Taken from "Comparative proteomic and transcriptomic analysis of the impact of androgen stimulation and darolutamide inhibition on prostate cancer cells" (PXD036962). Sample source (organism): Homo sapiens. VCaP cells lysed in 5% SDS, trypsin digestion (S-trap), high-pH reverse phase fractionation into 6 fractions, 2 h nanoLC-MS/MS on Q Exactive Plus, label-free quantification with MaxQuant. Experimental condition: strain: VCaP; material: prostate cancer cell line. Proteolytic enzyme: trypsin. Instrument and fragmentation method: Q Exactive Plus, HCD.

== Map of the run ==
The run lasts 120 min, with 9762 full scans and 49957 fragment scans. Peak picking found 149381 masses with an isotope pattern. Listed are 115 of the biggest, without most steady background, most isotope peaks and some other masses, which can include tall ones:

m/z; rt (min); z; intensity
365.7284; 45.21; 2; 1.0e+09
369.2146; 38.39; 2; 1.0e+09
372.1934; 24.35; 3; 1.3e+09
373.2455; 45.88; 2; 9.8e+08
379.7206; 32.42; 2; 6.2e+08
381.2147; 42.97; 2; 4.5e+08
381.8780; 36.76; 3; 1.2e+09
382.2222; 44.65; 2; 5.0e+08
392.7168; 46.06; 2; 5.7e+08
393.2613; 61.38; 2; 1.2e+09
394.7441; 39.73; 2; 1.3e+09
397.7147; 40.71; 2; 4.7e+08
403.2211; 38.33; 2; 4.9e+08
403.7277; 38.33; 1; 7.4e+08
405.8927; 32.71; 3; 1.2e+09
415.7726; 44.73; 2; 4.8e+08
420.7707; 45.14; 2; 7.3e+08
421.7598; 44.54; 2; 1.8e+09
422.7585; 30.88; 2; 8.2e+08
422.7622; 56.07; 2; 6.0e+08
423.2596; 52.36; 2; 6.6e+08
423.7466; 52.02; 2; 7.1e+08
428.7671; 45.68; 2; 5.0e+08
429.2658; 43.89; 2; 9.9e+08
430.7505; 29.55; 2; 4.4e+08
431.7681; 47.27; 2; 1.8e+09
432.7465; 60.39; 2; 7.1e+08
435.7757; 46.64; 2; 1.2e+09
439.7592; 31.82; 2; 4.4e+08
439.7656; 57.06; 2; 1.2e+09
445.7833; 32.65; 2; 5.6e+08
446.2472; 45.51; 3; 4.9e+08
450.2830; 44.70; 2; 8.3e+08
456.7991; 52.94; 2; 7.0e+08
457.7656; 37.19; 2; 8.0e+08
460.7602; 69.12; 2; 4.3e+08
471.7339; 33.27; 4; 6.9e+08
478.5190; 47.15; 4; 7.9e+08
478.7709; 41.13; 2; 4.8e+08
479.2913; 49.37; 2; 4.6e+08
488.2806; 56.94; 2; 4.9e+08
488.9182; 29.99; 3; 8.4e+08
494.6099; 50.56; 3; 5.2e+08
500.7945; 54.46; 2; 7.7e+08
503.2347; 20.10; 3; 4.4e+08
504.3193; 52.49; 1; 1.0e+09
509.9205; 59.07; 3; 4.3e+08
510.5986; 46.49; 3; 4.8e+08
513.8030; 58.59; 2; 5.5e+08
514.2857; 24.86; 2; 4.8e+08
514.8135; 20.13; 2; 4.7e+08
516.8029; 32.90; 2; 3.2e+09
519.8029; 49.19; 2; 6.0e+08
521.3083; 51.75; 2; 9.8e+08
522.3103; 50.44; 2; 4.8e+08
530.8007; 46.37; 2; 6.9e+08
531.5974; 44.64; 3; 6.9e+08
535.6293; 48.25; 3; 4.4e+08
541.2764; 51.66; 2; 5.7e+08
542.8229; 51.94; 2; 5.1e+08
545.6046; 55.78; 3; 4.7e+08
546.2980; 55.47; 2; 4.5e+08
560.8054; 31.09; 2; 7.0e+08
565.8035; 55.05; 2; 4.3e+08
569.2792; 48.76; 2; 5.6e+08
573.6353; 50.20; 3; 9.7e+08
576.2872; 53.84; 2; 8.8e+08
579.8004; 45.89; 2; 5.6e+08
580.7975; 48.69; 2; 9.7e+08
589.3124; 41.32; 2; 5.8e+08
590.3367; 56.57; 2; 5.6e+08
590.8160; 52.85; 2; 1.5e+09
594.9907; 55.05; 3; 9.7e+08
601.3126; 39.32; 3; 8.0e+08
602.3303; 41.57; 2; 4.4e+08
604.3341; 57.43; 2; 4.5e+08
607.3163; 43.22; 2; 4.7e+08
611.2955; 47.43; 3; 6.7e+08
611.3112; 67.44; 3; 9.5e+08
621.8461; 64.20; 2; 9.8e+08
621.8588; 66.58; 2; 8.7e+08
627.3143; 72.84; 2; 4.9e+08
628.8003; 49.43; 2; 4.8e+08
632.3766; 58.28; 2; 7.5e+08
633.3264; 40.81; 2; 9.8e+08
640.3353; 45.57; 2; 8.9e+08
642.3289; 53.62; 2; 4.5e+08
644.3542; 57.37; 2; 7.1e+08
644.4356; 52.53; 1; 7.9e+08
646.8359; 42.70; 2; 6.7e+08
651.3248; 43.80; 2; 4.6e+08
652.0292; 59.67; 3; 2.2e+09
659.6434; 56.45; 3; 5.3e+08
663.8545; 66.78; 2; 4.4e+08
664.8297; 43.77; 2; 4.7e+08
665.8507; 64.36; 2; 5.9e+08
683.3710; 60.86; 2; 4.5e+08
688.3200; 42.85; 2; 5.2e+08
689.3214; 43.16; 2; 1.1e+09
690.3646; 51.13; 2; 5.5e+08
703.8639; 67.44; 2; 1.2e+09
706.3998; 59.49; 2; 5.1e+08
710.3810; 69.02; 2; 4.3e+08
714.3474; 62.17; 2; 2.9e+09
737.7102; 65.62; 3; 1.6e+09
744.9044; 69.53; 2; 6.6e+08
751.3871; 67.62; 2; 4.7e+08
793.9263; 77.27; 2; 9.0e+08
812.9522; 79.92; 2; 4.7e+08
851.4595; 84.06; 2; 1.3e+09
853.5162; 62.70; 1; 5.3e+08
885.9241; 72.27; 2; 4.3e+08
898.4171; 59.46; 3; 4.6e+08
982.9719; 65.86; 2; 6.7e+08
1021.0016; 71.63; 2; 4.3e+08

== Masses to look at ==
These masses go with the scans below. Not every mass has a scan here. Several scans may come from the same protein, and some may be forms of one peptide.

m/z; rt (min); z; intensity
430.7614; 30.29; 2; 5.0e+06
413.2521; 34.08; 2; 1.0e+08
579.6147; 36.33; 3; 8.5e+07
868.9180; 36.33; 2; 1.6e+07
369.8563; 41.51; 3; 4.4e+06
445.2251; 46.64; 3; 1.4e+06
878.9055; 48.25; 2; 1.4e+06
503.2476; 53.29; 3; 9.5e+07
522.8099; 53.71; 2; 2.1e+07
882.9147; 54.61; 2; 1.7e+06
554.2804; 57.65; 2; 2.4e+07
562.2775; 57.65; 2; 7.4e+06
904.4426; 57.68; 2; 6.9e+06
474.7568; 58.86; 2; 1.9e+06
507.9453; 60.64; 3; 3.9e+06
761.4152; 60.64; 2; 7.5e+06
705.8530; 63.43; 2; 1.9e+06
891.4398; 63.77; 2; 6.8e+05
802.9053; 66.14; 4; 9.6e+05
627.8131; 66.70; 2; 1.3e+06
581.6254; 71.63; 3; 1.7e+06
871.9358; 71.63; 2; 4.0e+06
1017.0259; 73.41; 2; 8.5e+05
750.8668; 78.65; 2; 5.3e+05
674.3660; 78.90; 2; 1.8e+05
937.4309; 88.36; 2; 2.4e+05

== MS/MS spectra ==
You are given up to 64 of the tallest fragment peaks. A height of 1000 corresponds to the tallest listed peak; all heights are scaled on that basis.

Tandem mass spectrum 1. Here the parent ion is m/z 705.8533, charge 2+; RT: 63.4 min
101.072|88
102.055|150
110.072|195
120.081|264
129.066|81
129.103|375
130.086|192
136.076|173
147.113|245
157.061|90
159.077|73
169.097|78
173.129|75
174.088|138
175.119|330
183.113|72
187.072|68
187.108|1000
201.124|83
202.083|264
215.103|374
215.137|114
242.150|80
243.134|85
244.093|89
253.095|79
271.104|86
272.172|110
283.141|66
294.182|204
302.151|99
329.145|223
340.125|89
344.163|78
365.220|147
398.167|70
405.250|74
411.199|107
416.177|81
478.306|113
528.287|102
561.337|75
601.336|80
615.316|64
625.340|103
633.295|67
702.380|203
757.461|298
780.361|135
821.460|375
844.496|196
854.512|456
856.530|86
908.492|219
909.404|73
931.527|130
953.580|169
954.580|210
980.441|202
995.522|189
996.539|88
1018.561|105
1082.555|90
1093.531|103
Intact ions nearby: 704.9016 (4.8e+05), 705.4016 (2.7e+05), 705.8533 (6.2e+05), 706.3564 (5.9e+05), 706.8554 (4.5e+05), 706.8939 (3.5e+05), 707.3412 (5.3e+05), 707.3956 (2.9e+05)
Matches:
1. DVNSSSPVM[Oxidation]LAFK, 99%
Source protein: Translin-associated protein X (TSNAX, Q99598)
Ions assigned:
ion	m/z
immonium F	120.081
y1-H2O	129.103
y1-NH3	130.086
y1	147.113
a2	187.108
b2	215.103
y2	294.182
b3	329.145
int. PVM[Oxidation]	344.163
y3	365.220
b4-H2O	398.167
b4	416.177
y4	478.306
int. PVM[Oxidation]LA	528.287
y5-CH4SO	561.337
y5	625.340
y7-CH4SO	757.461
y7	821.460
y8-CH4SO	844.496
y8	908.492
y9-CH4SO	931.527
y9	995.522
y10-CH4SO	1018.561
y10	1082.555

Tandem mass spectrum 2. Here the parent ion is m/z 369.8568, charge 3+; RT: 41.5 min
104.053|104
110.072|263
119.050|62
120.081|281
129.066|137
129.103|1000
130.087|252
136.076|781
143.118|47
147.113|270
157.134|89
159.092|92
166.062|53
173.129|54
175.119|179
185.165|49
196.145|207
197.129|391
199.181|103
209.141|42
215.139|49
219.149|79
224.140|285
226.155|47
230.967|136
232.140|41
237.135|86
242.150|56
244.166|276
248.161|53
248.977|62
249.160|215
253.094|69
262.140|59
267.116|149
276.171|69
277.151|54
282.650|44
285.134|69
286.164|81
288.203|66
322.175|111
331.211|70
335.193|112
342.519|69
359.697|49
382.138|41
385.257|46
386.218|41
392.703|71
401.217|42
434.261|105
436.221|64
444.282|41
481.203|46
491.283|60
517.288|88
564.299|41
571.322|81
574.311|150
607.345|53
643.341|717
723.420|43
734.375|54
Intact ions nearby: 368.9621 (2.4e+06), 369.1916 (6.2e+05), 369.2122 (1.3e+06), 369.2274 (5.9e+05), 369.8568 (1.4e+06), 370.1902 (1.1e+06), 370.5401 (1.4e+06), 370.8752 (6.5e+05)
Matches:
1. EIM[Oxidation]FHVSTK, 99%
Source protein: Rap1 GTPase-activating protein 1 (RAP1GAP, P47736) (or a close relative)
Ions assigned:
ion	m/z
immonium M	104.053
immonium H	110.072
immonium F	120.081
y1-H2O	129.103
y1-NH3	130.087
y1	147.113
a2	215.139
y2	248.161
y5 2+	286.164
y3	335.193
y6 2+	359.697
y4	434.261
y5	571.322

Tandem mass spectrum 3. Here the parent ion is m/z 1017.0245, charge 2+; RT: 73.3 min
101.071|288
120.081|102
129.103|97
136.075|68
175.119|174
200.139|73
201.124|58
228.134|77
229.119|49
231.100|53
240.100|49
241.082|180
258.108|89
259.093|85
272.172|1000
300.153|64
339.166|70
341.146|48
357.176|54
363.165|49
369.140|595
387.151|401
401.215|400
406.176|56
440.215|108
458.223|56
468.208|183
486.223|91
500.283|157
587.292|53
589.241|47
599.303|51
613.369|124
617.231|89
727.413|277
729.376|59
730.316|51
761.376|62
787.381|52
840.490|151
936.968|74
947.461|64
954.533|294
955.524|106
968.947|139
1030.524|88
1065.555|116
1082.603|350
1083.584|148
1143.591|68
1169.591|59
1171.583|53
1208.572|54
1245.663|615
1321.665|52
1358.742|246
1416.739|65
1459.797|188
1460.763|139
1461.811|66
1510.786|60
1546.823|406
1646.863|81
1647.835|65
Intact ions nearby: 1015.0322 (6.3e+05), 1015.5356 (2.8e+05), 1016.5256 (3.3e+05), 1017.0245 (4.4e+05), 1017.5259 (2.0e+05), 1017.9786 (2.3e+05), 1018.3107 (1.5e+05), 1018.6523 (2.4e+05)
Matches:
1. EEQVSTLYQNINLVEPR with an M+1 precursor, 99%
Source protein: Ras and EF-hand domain-containing protein (RASEF, Q8IZ41)
Ions assigned:
ion	m/z
immonium Q	101.071
immonium Y	136.075
y1	175.119
int. QV-CO	200.139
int. VE-CO	201.124
int. QV	228.134
int. VE	229.119
a2	231.100
int. EQ-H2O	240.100
b2-H2O	241.082
int. EQ	258.108
b2	259.093
y2	272.172
int. EQV-H2O	339.166
int. EQV	357.176
b3-H2O	369.140
b3	387.151
y3	401.215
int. YQN	406.176
a4	458.223
b4-H2O	468.208
b4	486.223
y4	500.283
y5	613.369
y6	727.413
b7	787.381
y7	840.490
y8	954.533
y9	1082.603
y10	1245.663
y11	1358.742
y12	1459.797
y13	1546.823

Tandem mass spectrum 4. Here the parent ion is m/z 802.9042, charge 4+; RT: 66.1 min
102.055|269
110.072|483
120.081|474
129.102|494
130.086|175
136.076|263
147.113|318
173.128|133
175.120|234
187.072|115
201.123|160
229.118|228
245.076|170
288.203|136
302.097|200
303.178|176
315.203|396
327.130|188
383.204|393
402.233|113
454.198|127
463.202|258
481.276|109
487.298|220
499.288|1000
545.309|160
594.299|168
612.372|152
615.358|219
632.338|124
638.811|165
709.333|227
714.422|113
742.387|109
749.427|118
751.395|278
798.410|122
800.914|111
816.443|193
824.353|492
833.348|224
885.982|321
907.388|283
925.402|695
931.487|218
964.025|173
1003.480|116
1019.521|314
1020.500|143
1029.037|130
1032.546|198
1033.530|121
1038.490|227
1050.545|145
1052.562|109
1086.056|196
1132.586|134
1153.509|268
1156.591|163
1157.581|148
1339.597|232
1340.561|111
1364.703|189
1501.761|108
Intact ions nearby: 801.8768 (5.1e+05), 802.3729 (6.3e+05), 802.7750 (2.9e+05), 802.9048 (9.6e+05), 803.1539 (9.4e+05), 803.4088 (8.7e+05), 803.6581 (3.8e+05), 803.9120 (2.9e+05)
Matches:
1. [Formyl]-RPTPNDDTLDEGVGLVHSNIATEHIPSPAK, 85%
2. something else, 15%
Source protein: Hydroxymethylglutaryl-CoA synthase, cytoplasmic (HMGCS1, Q01581)
Ions assigned:
ion	m/z
immonium E	102.055
immonium H	110.072
y1-H2O	129.102
y1-NH3	130.086
y1	147.113
int. EG	187.072
y2-NH3	201.123
int. LD	229.118
int. DE	245.076
int. DEG	302.097
y3	315.203
int. PND	327.130
b3	383.204
y4	402.233
b8-H2O 2+	454.198
b8 2+	463.202
y5-H2O	481.276
y5	499.288
b5	594.299
y6	612.372
b6	709.333
y14-H2O 2+	742.387
y7	749.427
y14 2+	751.395
prec-H2O 4+	798.410
y15 2+	800.914
b7	824.353
y17 2+	885.982
b8-H2O	907.388
b8	925.402
y19 2+	964.025
y20-H2O 2+	1019.521
y10-H2O	1032.546
y10-NH3	1033.530
b9	1038.490
y10	1050.545
y21 2+	1086.056
b10	1153.509
b12	1339.597
y13	1364.703
y14	1501.761

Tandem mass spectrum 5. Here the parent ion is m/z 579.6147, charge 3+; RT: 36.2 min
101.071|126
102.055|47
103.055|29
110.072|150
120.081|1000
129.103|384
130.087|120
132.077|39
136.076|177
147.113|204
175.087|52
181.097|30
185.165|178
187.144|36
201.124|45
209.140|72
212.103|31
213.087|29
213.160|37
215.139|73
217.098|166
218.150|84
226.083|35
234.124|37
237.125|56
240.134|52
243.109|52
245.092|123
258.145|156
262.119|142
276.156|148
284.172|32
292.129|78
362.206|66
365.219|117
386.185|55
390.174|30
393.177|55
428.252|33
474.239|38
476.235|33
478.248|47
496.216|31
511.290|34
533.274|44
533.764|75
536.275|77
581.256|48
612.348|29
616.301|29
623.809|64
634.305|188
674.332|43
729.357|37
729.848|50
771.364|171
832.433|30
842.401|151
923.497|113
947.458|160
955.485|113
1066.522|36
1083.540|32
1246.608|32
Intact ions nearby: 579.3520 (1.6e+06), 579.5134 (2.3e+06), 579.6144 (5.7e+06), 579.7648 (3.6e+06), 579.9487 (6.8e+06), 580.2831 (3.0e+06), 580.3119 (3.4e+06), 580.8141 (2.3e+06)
Matches:
1. FNQTYQLAHGTAEEK, 99%
Source protein: Tubulin--tyrosine ligase-like protein 12 (TTLL12, Q14166)
Ions assigned:
ion	m/z
immonium Q	101.071
immonium E	102.055
immonium H	110.072
immonium F	120.081
y1-H2O	129.103
y1-NH3	130.087
immonium Y	136.076
y1	147.113
a2	234.124
int. NQ	243.109
b2-NH3	245.092
y2-H2O	258.145
b2	262.119
y2	276.156
int. YQ	292.129
y7 2+	386.185
b3	390.174
int. QTY	393.177
y4	476.235
y9 2+	478.248
y10-H2O 2+	533.274
y10-NH3 2+	533.764
y11 2+	623.809
y6	634.305
y12 2+	674.332
y13-H2O 2+	729.357
y13-NH3 2+	729.848
y7	771.364
y8	842.401
y9	955.485
y10-NH3	1066.522
y10	1083.540
y11	1246.608

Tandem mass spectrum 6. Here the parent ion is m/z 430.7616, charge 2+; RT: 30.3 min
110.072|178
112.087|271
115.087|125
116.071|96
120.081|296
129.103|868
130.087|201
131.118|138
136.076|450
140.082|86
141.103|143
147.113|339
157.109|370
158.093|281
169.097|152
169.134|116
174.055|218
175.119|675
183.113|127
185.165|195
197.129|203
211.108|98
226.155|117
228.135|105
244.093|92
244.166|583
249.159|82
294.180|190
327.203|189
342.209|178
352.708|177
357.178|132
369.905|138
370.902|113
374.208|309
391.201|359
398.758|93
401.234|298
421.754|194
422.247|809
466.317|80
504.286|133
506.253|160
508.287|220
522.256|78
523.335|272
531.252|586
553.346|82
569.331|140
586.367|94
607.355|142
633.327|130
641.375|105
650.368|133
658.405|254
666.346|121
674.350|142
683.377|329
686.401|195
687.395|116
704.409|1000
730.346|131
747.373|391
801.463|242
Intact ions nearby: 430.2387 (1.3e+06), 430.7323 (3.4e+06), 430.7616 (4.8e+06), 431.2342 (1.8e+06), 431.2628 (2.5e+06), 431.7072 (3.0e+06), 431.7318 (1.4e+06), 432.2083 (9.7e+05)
Matches:
1. RPVLGYR, 99%
Source protein: AT-rich interactive domain-containing protein 4B (ARID4B, Q4LE39)
Ions assigned:
ion	m/z
immonium R-NH3	112.087
immonium Y	136.076
y1-H2O	157.109
y1-NH3	158.093
y1	175.119
y6 2+	352.708
prec-H2O 2+	421.754
prec-NH3 2+	422.247
b4	466.317
y4	508.287
b5	523.335
y5	607.355
a6	658.405
b6	686.401
y6	704.409

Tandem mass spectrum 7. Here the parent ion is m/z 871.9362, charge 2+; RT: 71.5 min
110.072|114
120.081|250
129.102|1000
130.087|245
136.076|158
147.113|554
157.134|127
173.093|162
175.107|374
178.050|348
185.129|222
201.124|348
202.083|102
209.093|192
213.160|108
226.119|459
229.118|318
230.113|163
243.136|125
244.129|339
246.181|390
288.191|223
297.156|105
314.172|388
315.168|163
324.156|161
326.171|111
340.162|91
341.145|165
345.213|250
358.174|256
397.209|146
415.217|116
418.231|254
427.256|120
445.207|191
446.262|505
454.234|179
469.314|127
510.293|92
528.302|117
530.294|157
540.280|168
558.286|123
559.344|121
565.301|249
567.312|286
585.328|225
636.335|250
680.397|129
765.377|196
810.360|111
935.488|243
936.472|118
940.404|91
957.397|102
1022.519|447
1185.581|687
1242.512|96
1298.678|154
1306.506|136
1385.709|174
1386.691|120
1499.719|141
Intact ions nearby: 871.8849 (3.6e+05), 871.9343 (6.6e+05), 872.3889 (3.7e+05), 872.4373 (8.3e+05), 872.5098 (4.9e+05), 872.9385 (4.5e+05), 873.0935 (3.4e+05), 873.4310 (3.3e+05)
Matches:
1. DKNSIYSGLEAFGDVK, 99%
Source protein: Hydroxymethylglutaryl-CoA synthase, cytoplasmic (HMGCS1, Q01581)
Ions assigned:
ion	m/z
immonium F	120.081
y1-H2O	129.102
y1-NH3	130.087
immonium Y	136.076
y1	147.113
int. SI	201.124
int. NS	202.083
b2-H2O	226.119
int. LE	243.136
b2	244.129
y2	246.181
int. NSI-H2O	297.156
int. LEA	314.172
int. NSI	315.168
b3-H2O	340.162
b3-NH3	341.145
b3	358.174
y4	418.231
b4	445.207
a5	530.294
b5-H2O	540.280
b5	558.286
y5	565.301
y6	636.335
y7	765.377
y9	935.488
y10	1022.519
y11	1185.581
y12	1298.678
y13	1385.709
y14	1499.719

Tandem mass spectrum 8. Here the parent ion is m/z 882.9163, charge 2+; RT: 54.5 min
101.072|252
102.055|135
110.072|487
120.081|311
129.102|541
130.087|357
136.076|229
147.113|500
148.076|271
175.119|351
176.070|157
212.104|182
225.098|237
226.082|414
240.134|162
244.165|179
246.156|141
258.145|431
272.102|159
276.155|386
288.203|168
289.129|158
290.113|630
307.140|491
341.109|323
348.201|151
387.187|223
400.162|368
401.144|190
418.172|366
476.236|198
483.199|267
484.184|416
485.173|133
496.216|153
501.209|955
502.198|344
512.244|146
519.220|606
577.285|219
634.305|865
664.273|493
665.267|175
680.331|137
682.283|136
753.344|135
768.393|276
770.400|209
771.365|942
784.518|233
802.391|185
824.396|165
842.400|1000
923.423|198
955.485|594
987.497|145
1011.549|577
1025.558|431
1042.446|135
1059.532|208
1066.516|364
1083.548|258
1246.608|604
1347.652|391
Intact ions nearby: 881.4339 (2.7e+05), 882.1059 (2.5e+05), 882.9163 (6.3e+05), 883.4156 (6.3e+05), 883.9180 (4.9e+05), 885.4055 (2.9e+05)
Relative to scan 5, the neutral mass is about 28.00 Da heavier. The peaks in common include scan 5's y2, y4, y6, y7, y8, y9, y10 and y11. Moved by the same mass: that scan's b2 to 290.113, b3 to 418.172.
Matches:
1. [Formyl]-FNQTYQLAHGTAEEK, 90%
Source protein: Tubulin--tyrosine ligase-like protein 12 (TTLL12, Q14166)
Ions assigned:
ion	m/z
immonium Q	101.072
immonium E	102.055
immonium H	110.072
immonium F	120.081
y1-H2O	129.102
y1-NH3	130.087
immonium Y	136.076
y1	147.113
a1	148.076
b1	176.070
y2-H2O	258.145
b2-H2O	272.102
y2	276.155
b2	290.113
y3-H2O	387.187
b3-H2O	400.162
b3-NH3	401.144
b3	418.172
y4	476.236
b4-H2O	501.209
b4-NH3	502.198
b4	519.220
y5	577.285
y6	634.305
b5-H2O	664.273
b5	682.283
y7	771.365
y8-H2O	824.396
y8	842.400
b7	923.423
y9	955.485
y10-NH3	1066.516
y10	1083.548
y11	1246.608
y12	1347.652

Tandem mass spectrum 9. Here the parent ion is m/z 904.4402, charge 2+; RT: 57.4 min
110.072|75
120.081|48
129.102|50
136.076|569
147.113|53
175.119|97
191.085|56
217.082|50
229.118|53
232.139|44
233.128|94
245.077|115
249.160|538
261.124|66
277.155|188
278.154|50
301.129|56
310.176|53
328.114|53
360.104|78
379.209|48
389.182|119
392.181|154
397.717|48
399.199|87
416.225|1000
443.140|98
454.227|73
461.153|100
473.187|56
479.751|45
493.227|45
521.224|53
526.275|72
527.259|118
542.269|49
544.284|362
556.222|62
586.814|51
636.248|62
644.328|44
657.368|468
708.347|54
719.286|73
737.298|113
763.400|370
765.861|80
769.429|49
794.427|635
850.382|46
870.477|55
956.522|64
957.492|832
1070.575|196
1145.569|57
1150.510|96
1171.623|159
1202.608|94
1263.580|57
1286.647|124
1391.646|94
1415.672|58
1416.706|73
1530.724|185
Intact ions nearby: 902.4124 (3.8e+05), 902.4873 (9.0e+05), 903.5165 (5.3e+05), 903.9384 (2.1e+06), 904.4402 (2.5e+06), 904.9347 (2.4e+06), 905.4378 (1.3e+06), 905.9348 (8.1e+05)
Matches: unidentified

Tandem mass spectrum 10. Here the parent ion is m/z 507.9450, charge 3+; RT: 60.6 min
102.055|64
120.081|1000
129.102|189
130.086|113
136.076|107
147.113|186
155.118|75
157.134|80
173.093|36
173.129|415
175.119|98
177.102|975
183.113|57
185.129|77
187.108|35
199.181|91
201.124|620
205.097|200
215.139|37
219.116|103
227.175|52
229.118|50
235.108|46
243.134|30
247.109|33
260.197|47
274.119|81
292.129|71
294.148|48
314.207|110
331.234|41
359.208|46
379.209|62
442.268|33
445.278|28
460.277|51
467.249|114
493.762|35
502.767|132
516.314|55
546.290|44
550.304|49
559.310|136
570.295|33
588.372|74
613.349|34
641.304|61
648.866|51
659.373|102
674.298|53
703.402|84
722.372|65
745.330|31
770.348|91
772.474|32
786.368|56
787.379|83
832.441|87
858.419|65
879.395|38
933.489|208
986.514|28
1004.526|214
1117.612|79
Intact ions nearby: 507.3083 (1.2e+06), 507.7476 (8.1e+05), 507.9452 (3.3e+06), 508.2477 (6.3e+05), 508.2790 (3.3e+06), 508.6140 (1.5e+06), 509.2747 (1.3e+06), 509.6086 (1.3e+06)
Matches:
1. GFSLLATEDKEALK, 99%
Source protein: Poly [ADP-ribose] polymerase 1 (PARP1, P09874)
Ions assigned:
ion	m/z
immonium E	102.055
immonium F	120.081
y1-H2O	129.102
y1-NH3	130.086
y1	147.113
int. LA-CO	157.134
int. AT	173.093
int. SL-CO	173.129
a2	177.102
int. SL-H2O	183.113
int. LA	185.129
int. LL-CO	199.181
int. SL	201.124
b2	205.097
int. LL	227.175
int. FS	235.108
y2	260.197
b3-H2O	274.119
b3	292.129
y3-NH3	314.207
y3	331.234
y4-H2O	442.268
y4	460.277
y8 2+	467.249
y9-H2O 2+	493.762
y9 2+	502.767
y10-H2O 2+	550.304
y10 2+	559.310
y5	588.372
y12 2+	659.373
y6	703.402
y7	832.441
y8	933.489
y9-H2O	986.514
y9	1004.526
y10	1117.612

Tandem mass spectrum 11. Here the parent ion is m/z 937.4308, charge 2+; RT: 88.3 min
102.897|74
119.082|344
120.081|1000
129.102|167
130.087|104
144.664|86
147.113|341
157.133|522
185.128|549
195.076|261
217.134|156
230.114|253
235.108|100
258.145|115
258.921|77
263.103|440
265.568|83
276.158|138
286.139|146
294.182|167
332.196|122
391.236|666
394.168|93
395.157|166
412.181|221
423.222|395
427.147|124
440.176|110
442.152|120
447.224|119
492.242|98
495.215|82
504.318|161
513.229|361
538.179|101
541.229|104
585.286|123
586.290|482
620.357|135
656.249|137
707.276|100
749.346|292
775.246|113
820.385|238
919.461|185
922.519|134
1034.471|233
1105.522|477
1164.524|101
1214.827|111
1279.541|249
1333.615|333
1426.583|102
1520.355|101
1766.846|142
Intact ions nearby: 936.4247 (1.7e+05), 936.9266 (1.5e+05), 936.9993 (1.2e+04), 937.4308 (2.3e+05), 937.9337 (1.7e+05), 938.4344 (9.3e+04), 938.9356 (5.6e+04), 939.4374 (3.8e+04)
Matches:
1. TQN[Ammonia-loss]DVDIADVAYYFEK, 70%
2. something else, 30%
Source protein: Epithelial cell adhesion molecule (EPCAM, P16422), if the peptide is right
Ions assigned:
ion	m/z
immonium F	120.081
y1-H2O	129.102
y1-NH3	130.087
y1	147.113
int. IA-CO	157.133
int. IA	185.128
b2	230.114
int. AY	235.108
y2-H2O	258.145
y2	276.158
int. ADV	286.139
y3	423.222
int. N[Ammonia-loss]DVD	427.147
int. QN[Ammonia-loss]DV	440.176
b4	442.152
a5	513.229
b5	541.229
y4	586.290
b6	656.249
y5	749.346
y6	820.385
y7	919.461
y8	1034.471
y9	1105.522
y11	1333.615

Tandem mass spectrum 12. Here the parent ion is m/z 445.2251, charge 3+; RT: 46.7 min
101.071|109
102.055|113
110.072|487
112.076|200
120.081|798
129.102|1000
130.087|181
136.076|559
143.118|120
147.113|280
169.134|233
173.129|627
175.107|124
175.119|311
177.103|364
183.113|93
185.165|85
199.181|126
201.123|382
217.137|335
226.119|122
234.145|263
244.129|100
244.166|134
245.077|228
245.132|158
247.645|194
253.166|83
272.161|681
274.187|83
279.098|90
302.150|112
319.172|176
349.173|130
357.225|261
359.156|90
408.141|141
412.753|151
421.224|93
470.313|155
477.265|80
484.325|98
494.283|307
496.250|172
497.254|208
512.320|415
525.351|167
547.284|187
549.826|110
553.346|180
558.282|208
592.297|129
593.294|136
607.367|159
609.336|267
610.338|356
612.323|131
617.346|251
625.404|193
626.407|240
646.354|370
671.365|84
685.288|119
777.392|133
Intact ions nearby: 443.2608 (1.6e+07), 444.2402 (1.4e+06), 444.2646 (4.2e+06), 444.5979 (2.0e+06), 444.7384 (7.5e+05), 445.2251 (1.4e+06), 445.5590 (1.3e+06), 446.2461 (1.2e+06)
Matches: not identified

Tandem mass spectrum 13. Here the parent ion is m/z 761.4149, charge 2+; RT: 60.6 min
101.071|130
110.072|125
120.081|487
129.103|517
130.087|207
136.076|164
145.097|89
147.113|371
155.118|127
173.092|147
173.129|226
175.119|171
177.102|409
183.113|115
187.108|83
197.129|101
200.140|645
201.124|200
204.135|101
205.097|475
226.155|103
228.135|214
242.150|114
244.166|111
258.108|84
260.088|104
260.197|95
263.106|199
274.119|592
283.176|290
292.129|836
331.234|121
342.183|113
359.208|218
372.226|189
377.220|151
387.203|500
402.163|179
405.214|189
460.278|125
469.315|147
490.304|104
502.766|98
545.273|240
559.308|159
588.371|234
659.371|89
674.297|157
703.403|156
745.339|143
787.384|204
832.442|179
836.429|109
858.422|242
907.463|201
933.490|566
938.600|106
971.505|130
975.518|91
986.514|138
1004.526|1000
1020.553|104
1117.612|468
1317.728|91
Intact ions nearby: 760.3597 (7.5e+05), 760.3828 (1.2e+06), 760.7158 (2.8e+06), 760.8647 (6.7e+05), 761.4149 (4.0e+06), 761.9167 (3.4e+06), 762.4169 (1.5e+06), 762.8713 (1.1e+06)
Same neutral mass as scan 10, in a different charge state and at about the same time. Shared peaks include that scan's y6, y7, y8, y9, y9 2+, y10, y10 2+ and y12 2+.
Matches:
1. GFSLLATEDKEALK, 99%
Source protein: Poly [ADP-ribose] polymerase 1 (PARP1, P09874)
Ions assigned:
ion	m/z
immonium F	120.081
y1-H2O	129.103
y1-NH3	130.087
int. AT-CO	145.097
y1	147.113
int. AT	173.092
int. SL-CO	173.129
a2	177.102
int. SL-H2O	183.113
int. SL	201.124
b2	205.097
y2	260.197
b3-H2O	274.119
b3	292.129
y3	331.234
a4	377.220
b4-H2O	387.203
b4	405.214
y4	460.278
y9 2+	502.766
y10 2+	559.308
y5	588.371
y12 2+	659.371
y6	703.403
y7	832.442
y8	933.490
y9-H2O	986.514
y9	1004.526
y10	1117.612
y12	1317.728

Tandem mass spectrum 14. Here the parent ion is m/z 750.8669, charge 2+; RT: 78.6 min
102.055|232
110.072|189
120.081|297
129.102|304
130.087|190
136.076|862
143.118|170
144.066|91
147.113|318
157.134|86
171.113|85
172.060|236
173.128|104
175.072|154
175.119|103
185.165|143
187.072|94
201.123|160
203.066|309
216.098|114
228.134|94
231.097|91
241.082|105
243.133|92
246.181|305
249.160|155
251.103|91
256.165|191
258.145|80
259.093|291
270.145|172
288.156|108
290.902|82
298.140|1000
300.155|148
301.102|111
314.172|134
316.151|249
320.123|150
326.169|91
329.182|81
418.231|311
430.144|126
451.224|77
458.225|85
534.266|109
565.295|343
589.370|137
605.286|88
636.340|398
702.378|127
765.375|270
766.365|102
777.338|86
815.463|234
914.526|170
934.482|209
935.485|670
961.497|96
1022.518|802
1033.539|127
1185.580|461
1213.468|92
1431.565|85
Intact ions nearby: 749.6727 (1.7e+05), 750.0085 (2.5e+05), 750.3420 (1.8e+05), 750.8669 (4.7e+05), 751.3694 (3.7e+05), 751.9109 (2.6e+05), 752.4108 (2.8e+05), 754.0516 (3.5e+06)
Relative to scan 7, this peptide measures about 242.14 Da lighter. The peaks in common include that scan's y2, y4, y5, y6, y7, y9, y10 and y11. Shifted by that mass: that scan's b4 to 203.066 (b2 here), b5 to 316.151 (b3 here).
Matches:
1. N[Deamidated]SIYSGLEAFGDVK, 98%
Source protein: Hydroxymethylglutaryl-CoA synthase, cytoplasmic (HMGCS1, Q01581)
Ions assigned:
ion	m/z
immonium E	102.055
immonium F	120.081
y1-H2O	129.102
y1-NH3	130.087
immonium Y	136.076
int. GL-CO	143.118
y1	147.113
int. GL	171.113
int. SI-CO	173.128
a2	175.072
int. SI	201.123
b2	203.066
int. LE	243.133
y2	246.181
int. YS	251.103
int. SGL	258.145
a3	288.156
b3-H2O	298.140
int. GLE	300.155
int. LEA	314.172
b3	316.151
int. FGD	320.123
y4	418.231
y5	565.295
y6	636.340
y7	765.375
y9	935.485
y10	1022.518
y11	1185.580

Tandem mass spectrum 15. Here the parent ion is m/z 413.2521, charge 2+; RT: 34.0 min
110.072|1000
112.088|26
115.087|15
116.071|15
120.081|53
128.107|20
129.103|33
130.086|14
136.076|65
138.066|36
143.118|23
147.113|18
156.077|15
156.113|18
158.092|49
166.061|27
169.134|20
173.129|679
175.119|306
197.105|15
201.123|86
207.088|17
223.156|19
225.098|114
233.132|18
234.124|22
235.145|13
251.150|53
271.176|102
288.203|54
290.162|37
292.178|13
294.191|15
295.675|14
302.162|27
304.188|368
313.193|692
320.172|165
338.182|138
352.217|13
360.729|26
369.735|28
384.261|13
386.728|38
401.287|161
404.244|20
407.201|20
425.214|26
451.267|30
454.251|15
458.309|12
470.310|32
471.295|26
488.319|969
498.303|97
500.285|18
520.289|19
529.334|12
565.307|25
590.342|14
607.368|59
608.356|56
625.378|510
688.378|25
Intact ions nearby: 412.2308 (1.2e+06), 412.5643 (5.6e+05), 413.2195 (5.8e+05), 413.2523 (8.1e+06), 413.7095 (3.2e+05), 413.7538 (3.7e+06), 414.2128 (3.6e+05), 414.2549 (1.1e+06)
Matches:
1. SLHSIIR, 99%
Source protein: Tubulin--tyrosine ligase-like protein 12 (TTLL12, Q14166)
Ions assigned:
ion	m/z
immonium H	110.072
immonium R-NH3	112.088
y1-NH3	158.092
a2	173.129
y1	175.119
int. HS-CO	197.105
b2	201.123
int. HS-H2O	207.088
int. LH-CO	223.156
int. HS	225.098
int. LH	251.150
y2-NH3	271.176
y2	288.203
y5-H2O 2+	304.188
y5 2+	313.193
b3-H2O	320.172
b3	338.182
y6-H2O 2+	360.729
y6 2+	369.735
y3-NH3	384.261
y3	401.287
prec-H2O 2+	404.244
b4-H2O	407.201
b4	425.214
int. LHSI	451.267
y4-H2O	470.310
y4-NH3	471.295
y4	488.319
b5-H2O	520.289
y5-H2O	607.368
y5-NH3	608.356
y5	625.378

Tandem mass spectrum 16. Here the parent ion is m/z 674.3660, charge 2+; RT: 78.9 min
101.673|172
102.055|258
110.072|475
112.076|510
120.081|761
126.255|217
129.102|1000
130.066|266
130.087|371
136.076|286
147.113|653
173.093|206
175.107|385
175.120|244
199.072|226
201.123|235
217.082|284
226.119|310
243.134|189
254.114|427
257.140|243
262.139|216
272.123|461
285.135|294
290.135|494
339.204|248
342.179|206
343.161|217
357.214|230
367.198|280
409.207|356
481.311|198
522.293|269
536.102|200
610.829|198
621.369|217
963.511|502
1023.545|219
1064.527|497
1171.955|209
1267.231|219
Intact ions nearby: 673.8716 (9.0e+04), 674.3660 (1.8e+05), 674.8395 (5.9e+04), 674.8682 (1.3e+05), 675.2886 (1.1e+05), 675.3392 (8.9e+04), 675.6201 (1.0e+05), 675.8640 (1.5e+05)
Matches: no peptide assigned

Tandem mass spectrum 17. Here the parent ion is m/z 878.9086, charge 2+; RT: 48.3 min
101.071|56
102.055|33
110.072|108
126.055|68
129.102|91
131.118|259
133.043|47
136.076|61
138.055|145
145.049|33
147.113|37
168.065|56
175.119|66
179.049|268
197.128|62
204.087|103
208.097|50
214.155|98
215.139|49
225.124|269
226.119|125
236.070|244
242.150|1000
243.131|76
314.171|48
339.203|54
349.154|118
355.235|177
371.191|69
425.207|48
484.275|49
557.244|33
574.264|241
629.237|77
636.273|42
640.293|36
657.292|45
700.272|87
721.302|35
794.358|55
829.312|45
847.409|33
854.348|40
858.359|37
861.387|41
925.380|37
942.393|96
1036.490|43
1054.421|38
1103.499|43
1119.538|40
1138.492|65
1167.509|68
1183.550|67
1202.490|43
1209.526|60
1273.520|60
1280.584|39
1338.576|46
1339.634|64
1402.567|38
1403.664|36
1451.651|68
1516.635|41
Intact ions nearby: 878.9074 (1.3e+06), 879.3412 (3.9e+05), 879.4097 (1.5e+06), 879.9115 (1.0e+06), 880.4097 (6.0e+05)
Matches:
1. IQLEASEQHM[Oxidation]PQLGC[Carbamidomethyl], 99%
Source protein: Rap1 GTPase-activating protein 1 (RAP1GAP, P47736)
Ions assigned:
ion	m/z
immonium Q	101.071
immonium E	102.055
immonium H	110.072
immonium C(cam)	133.043
y1	179.049
a2	214.155
b2-NH3	225.124
int. PQ	226.119
y2	236.070
b2	242.150
int. LEA	314.171
int. PQL	339.203
y3	349.154
b3	355.235
int. QLE	371.191
b4	484.275
y5-NH3	557.244
y5	574.264
y6	721.302
y7-CH4SO	794.358
y7	858.359
b9	1036.490
b10-CH4SO	1119.538
y10-CH4SO	1138.492
b10	1183.550
y10	1202.490
y11-CH4SO	1209.526
y11	1273.520
b11	1280.584
y12-CH4SO	1338.576
y12	1402.567
y13-CH4SO	1451.651

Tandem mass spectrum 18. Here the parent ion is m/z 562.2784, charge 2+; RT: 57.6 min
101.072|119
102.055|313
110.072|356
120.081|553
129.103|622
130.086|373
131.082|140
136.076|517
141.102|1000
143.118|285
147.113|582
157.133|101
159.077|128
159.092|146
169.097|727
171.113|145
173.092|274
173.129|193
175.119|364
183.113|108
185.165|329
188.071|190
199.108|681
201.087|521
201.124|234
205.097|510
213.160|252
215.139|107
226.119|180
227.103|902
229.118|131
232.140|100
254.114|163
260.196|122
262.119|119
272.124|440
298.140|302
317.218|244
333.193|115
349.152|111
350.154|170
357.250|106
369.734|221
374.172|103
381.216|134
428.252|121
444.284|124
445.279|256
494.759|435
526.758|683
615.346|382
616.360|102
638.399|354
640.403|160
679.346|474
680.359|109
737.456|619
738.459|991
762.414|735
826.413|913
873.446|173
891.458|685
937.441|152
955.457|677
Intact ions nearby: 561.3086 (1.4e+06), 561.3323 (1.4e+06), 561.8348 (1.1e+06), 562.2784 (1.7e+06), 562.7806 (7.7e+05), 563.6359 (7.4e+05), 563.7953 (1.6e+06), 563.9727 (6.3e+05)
Matches:
1. APEFSM[Oxidation]QGLK, 99%
Source protein: Epithelial cell adhesion molecule (EPCAM, P16422)
Ions assigned:
ion	m/z
immonium Q	101.072
immonium E	102.055
immonium F	120.081
y1-H2O	129.103
y1-NH3	130.086
a2	141.102
y1	147.113
b2	169.097
y2	260.196
b3	298.140
y3	317.218
int. PEF	374.172
y4-NH3	428.252
y4	445.279
y9-CH4SO 2+	494.759
y9 2+	526.758
y6-CH4SO	615.346
y6	679.346
y7-CH4SO	762.414
y7	826.413
y8-CH4SO	891.458
y8-H2O	937.441
y8	955.457
Likely interfering peptide: EAALPPVSPLK, 2+, precursor 561.33. Ions: b2 201.087, b3 272.124, y3 357.250, y4 444.284, y6 640.403, y7 737.456

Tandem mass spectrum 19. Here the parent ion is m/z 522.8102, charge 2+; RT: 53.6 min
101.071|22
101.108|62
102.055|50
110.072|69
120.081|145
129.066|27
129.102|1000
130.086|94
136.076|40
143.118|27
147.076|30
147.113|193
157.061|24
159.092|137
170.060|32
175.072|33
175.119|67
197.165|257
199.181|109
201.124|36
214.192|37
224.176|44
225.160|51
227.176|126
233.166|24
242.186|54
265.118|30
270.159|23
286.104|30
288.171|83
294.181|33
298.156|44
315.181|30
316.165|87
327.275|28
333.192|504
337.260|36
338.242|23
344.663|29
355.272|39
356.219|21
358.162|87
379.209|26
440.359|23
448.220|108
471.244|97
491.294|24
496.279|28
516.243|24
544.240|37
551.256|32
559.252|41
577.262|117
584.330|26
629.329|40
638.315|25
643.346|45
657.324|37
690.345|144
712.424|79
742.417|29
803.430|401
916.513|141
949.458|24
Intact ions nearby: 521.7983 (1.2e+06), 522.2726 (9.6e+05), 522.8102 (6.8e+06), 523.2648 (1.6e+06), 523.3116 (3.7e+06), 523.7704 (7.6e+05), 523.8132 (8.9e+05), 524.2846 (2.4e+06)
Matches:
1. KILIEDWK, 99%
Source protein: Glucosidase 2 subunit beta (PRKCSH, P14314)
Ions assigned:
ion	m/z
a1	101.108
immonium E	102.055
y1-H2O	129.102
y1-NH3	130.086
y1	147.113
immonium W	159.092
int. IL-CO	199.181
a2	214.192
b2-H2O	224.176
b2-NH3	225.160
int. IL	227.176
b2	242.186
y2-H2O	315.181
y2-NH3	316.165
a3	327.275
y2	333.192
b3-H2O	337.260
b3-NH3	338.242
b3	355.272
int. LIE	356.219
int. IED	358.162
y3	448.220
int. LIED	471.244
int. IEDW	544.240
y4-H2O	559.252
y4	577.262
y5	690.345
b6	712.424
y6	803.430
y7	916.513

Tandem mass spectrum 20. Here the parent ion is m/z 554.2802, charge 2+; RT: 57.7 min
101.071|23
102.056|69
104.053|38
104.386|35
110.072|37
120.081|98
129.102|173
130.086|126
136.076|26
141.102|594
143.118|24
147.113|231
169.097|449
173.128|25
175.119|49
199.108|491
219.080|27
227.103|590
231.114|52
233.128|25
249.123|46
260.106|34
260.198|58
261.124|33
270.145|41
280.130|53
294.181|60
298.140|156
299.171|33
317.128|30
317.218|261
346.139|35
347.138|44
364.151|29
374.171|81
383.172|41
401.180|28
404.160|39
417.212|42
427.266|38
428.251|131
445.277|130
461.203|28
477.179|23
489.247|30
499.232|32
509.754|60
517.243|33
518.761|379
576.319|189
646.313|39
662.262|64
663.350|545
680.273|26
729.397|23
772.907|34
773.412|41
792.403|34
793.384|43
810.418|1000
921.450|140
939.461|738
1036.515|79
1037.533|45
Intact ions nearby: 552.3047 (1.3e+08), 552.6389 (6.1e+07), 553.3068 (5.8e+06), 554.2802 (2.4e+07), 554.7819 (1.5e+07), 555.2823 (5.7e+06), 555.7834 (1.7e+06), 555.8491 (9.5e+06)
Against scan 18, this peptide measures about 16.00 Da lighter. Recurring here: that scan's b2, b3, y1, y2, y3 and y4. Moved by the same mass, divided by the ion's charge: scan 18's y6 to 663.350, y7 to 810.418, y8 to 939.461, y9 2+ to 518.761.
Matches:
1. APEFSMQGLK, 99%
Source protein: Epithelial cell adhesion molecule (EPCAM, P16422)
Ions assigned:
ion	m/z
immonium Q	101.071
immonium E	102.056
immonium M	104.053
immonium F	120.081
y1-H2O	129.102
y1-NH3	130.086
a2	141.102
y1	147.113
b2	169.097
int. PE-CO	199.108
int. SM	219.080
int. PE	227.103
int. MQ	260.106
y2	260.198
a3	270.145
b3-H2O	280.130
b3	298.140
int. QGL	299.171
int. MQG	317.128
y3	317.218
int. EFS-H2O	346.139
int. SMQ	347.138
int. EFS	364.151
int. PEF	374.171
int. SMQG	404.160
y4-H2O	427.266
y4-NH3	428.251
y4	445.277
int. PEFS	461.203
y9-H2O 2+	509.754
y9 2+	518.761
y5	576.319
y6	663.350
y7-H2O	792.403
y7-NH3	793.384
y7	810.418
y8-H2O	921.450
y8	939.461
y9	1036.515

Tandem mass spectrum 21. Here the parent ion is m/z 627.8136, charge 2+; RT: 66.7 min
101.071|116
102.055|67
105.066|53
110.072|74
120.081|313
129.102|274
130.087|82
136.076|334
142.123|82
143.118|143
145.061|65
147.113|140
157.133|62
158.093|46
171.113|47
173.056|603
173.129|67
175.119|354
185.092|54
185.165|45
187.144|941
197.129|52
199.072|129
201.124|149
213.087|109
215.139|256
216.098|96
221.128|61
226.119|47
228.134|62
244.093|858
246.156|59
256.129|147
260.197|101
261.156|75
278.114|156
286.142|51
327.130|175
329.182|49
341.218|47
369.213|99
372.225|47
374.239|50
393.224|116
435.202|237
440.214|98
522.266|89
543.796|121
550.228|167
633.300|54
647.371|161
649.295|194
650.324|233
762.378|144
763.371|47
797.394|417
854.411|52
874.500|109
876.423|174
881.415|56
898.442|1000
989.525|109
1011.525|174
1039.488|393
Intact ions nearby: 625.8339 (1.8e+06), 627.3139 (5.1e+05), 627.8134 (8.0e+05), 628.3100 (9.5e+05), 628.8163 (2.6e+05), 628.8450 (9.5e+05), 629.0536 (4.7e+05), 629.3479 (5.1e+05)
Matches:
1. DGAITFQEFAR, 99%
Source protein: Ras and EF-hand domain-containing protein (RASEF, Q8IZ41)
Ions assigned:
ion	m/z
immonium Q	101.071
immonium E	102.055
immonium F	120.081
a2	145.061
y1-NH3	158.093
b2	173.056
y1	175.119
int. IT-CO	187.144
int. IT-H2O	197.129
int. IT	215.139
a3	216.098
b3	244.093
y2	246.156
y3	393.224
b5-H2O	440.214
y4	522.266
y5-NH3	633.300
y5	650.324
y6	797.394
y7-NH3	881.415
y7	898.442
y8	1011.525

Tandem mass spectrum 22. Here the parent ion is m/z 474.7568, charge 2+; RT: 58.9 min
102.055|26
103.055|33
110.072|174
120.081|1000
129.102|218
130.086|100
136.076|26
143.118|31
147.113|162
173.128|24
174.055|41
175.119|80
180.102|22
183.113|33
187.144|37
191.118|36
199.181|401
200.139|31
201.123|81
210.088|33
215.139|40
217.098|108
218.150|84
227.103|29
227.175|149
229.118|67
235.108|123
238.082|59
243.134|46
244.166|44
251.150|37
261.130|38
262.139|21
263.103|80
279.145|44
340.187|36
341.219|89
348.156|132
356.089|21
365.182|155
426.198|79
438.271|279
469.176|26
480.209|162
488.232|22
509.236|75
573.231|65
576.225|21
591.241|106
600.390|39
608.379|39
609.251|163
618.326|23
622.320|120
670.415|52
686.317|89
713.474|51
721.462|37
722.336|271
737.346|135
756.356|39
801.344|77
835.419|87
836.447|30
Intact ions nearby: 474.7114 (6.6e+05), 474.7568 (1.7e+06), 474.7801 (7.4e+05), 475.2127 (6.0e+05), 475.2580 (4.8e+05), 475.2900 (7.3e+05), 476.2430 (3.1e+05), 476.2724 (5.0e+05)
Matches:
1. ILIEDW[Dioxidation]K, 90%
Source protein: Glucosidase 2 subunit beta (PRKCSH, P14314)
Ions assigned:
ion	m/z
immonium E	102.055
y1-H2O	129.102
y1-NH3	130.086
y1	147.113
a2	199.181
b2	227.175
y2-NH3	348.156
y2	365.182
y3	480.209
y4-H2O	591.241
y4	609.251
y5	722.336
y6	835.419

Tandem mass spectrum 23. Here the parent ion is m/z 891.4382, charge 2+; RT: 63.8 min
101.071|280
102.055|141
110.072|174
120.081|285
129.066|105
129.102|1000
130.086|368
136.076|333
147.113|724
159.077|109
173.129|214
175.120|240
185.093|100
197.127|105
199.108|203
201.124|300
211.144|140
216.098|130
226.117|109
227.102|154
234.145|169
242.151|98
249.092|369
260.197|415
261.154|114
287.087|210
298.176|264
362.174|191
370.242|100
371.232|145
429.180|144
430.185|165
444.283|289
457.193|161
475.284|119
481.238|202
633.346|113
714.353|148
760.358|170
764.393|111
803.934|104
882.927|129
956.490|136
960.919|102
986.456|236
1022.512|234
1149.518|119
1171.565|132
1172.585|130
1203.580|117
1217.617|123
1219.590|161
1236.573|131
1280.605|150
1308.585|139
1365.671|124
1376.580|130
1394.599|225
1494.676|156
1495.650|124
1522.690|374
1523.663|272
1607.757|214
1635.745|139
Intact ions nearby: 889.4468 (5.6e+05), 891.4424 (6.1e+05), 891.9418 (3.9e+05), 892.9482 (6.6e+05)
Matches:
1. [Formyl]-EELGFRPEYSASQLK, 90%
Source protein: Poly [ADP-ribose] polymerase 1 (PARP1, P09874)
Ions assigned:
ion	m/z
immonium Q	101.071
immonium E	102.055
immonium F	120.081
y1-H2O	129.102
y1-NH3	130.086
immonium Y	136.076
y1	147.113
y2	260.197
b2	287.087
y3-H2O	370.242
y3-NH3	371.232
b4	457.193
y4	475.284
y6	633.346
b6	760.358
prec-NH3 2+	882.927
b8	986.456
y9	1022.512
b9	1149.518
b10	1236.573
y12-NH3	1365.671
b12	1394.599
a13	1494.676
b13	1522.690
a14	1607.757
b14	1635.745

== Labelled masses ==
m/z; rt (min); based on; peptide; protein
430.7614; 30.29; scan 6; RPVLGYR; ARID4B
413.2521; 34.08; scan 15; SLHSIIR; TTLL12
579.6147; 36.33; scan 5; FNQTYQLAHGTAEEK; TTLL12
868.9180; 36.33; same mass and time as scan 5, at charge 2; FNQTYQLAHGTAEEK; TTLL12
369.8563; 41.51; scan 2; EIM[Oxidation]FHVSTK; RAP1GAP (or a close relative)
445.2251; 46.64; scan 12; no label; -
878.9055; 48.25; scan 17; IQLEASEQHM[Oxidation]PQLGC[Carbamidomethyl]; RAP1GAP
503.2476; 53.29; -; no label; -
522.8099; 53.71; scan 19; KILIEDWK; PRKCSH
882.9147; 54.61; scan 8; [Formyl]-FNQTYQLAHGTAEEK; TTLL12
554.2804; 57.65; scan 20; APEFSMQGLK; EPCAM
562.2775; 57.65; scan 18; APEFSM[Oxidation]QGLK; EPCAM
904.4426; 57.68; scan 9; no label; -
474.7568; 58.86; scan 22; ILIEDW[Dioxidation]K; PRKCSH
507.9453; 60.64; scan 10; GFSLLATEDKEALK; PARP1
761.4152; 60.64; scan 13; GFSLLATEDKEALK; PARP1
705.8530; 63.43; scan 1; DVNSSSPVM[Oxidation]LAFK; TSNAX
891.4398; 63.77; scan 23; [Formyl]-EELGFRPEYSASQLK; PARP1
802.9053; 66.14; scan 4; [Formyl]-RPTPNDDTLDEGVGLVHSNIATEHIPSPAK; HMGCS1
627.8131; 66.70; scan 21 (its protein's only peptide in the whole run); DGAITFQEFAR; RASEF (rests on one peptide)
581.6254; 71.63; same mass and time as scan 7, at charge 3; DKNSIYSGLEAFGDVK; HMGCS1
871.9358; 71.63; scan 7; DKNSIYSGLEAFGDVK; HMGCS1
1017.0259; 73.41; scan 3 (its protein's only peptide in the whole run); EEQVSTLYQNINLVEPR with an M+1 precursor; RASEF (rests on one peptide)
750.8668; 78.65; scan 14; N[Deamidated]SIYSGLEAFGDVK; HMGCS1
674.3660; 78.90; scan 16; no label; -
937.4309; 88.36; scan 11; TQN[Ammonia-loss]DVDIADVAYYFEK (uncertain); EPCAM, if the peptide is right

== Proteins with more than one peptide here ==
- Scans 2 and 17: 2 peptides of Rap1 GTPase-activating protein 1 (RAP1GAP, P47736). These scans cover residues 263-271 and 649-663 of its 663 residues. 1 of the peptides could also come from a close relative.
- Scans 3 and 21: 2 peptides of Ras and EF-hand domain-containing protein (RASEF, Q8IZ41). These scans cover residues 59-69 and 145-161 of its 740 residues.
- Scans 4, 7 and 14: 3 peptides of Hydroxymethylglutaryl-CoA synthase, cytoplasmic (HMGCS1, Q01581). These scans cover residues 290-305 and 469-498 of its 520 residues.
- Scans 5, 8 and 15: 2 peptides of Tubulin--tyrosine ligase-like protein 12 (TTLL12, Q14166). These scans cover residues 173-187 and 434-440 of its 644 residues.
- Scans 10, 13 and 23: 2 peptides of Poly [ADP-ribose] polymerase 1 (PARP1, P09874). These scans cover residues 168-196 of its 1014 residues.
- Scans 19 and 22: 2 peptides of Glucosidase 2 subunit beta (PRKCSH, P14314). These scans cover residues 142-149 of its 528 residues.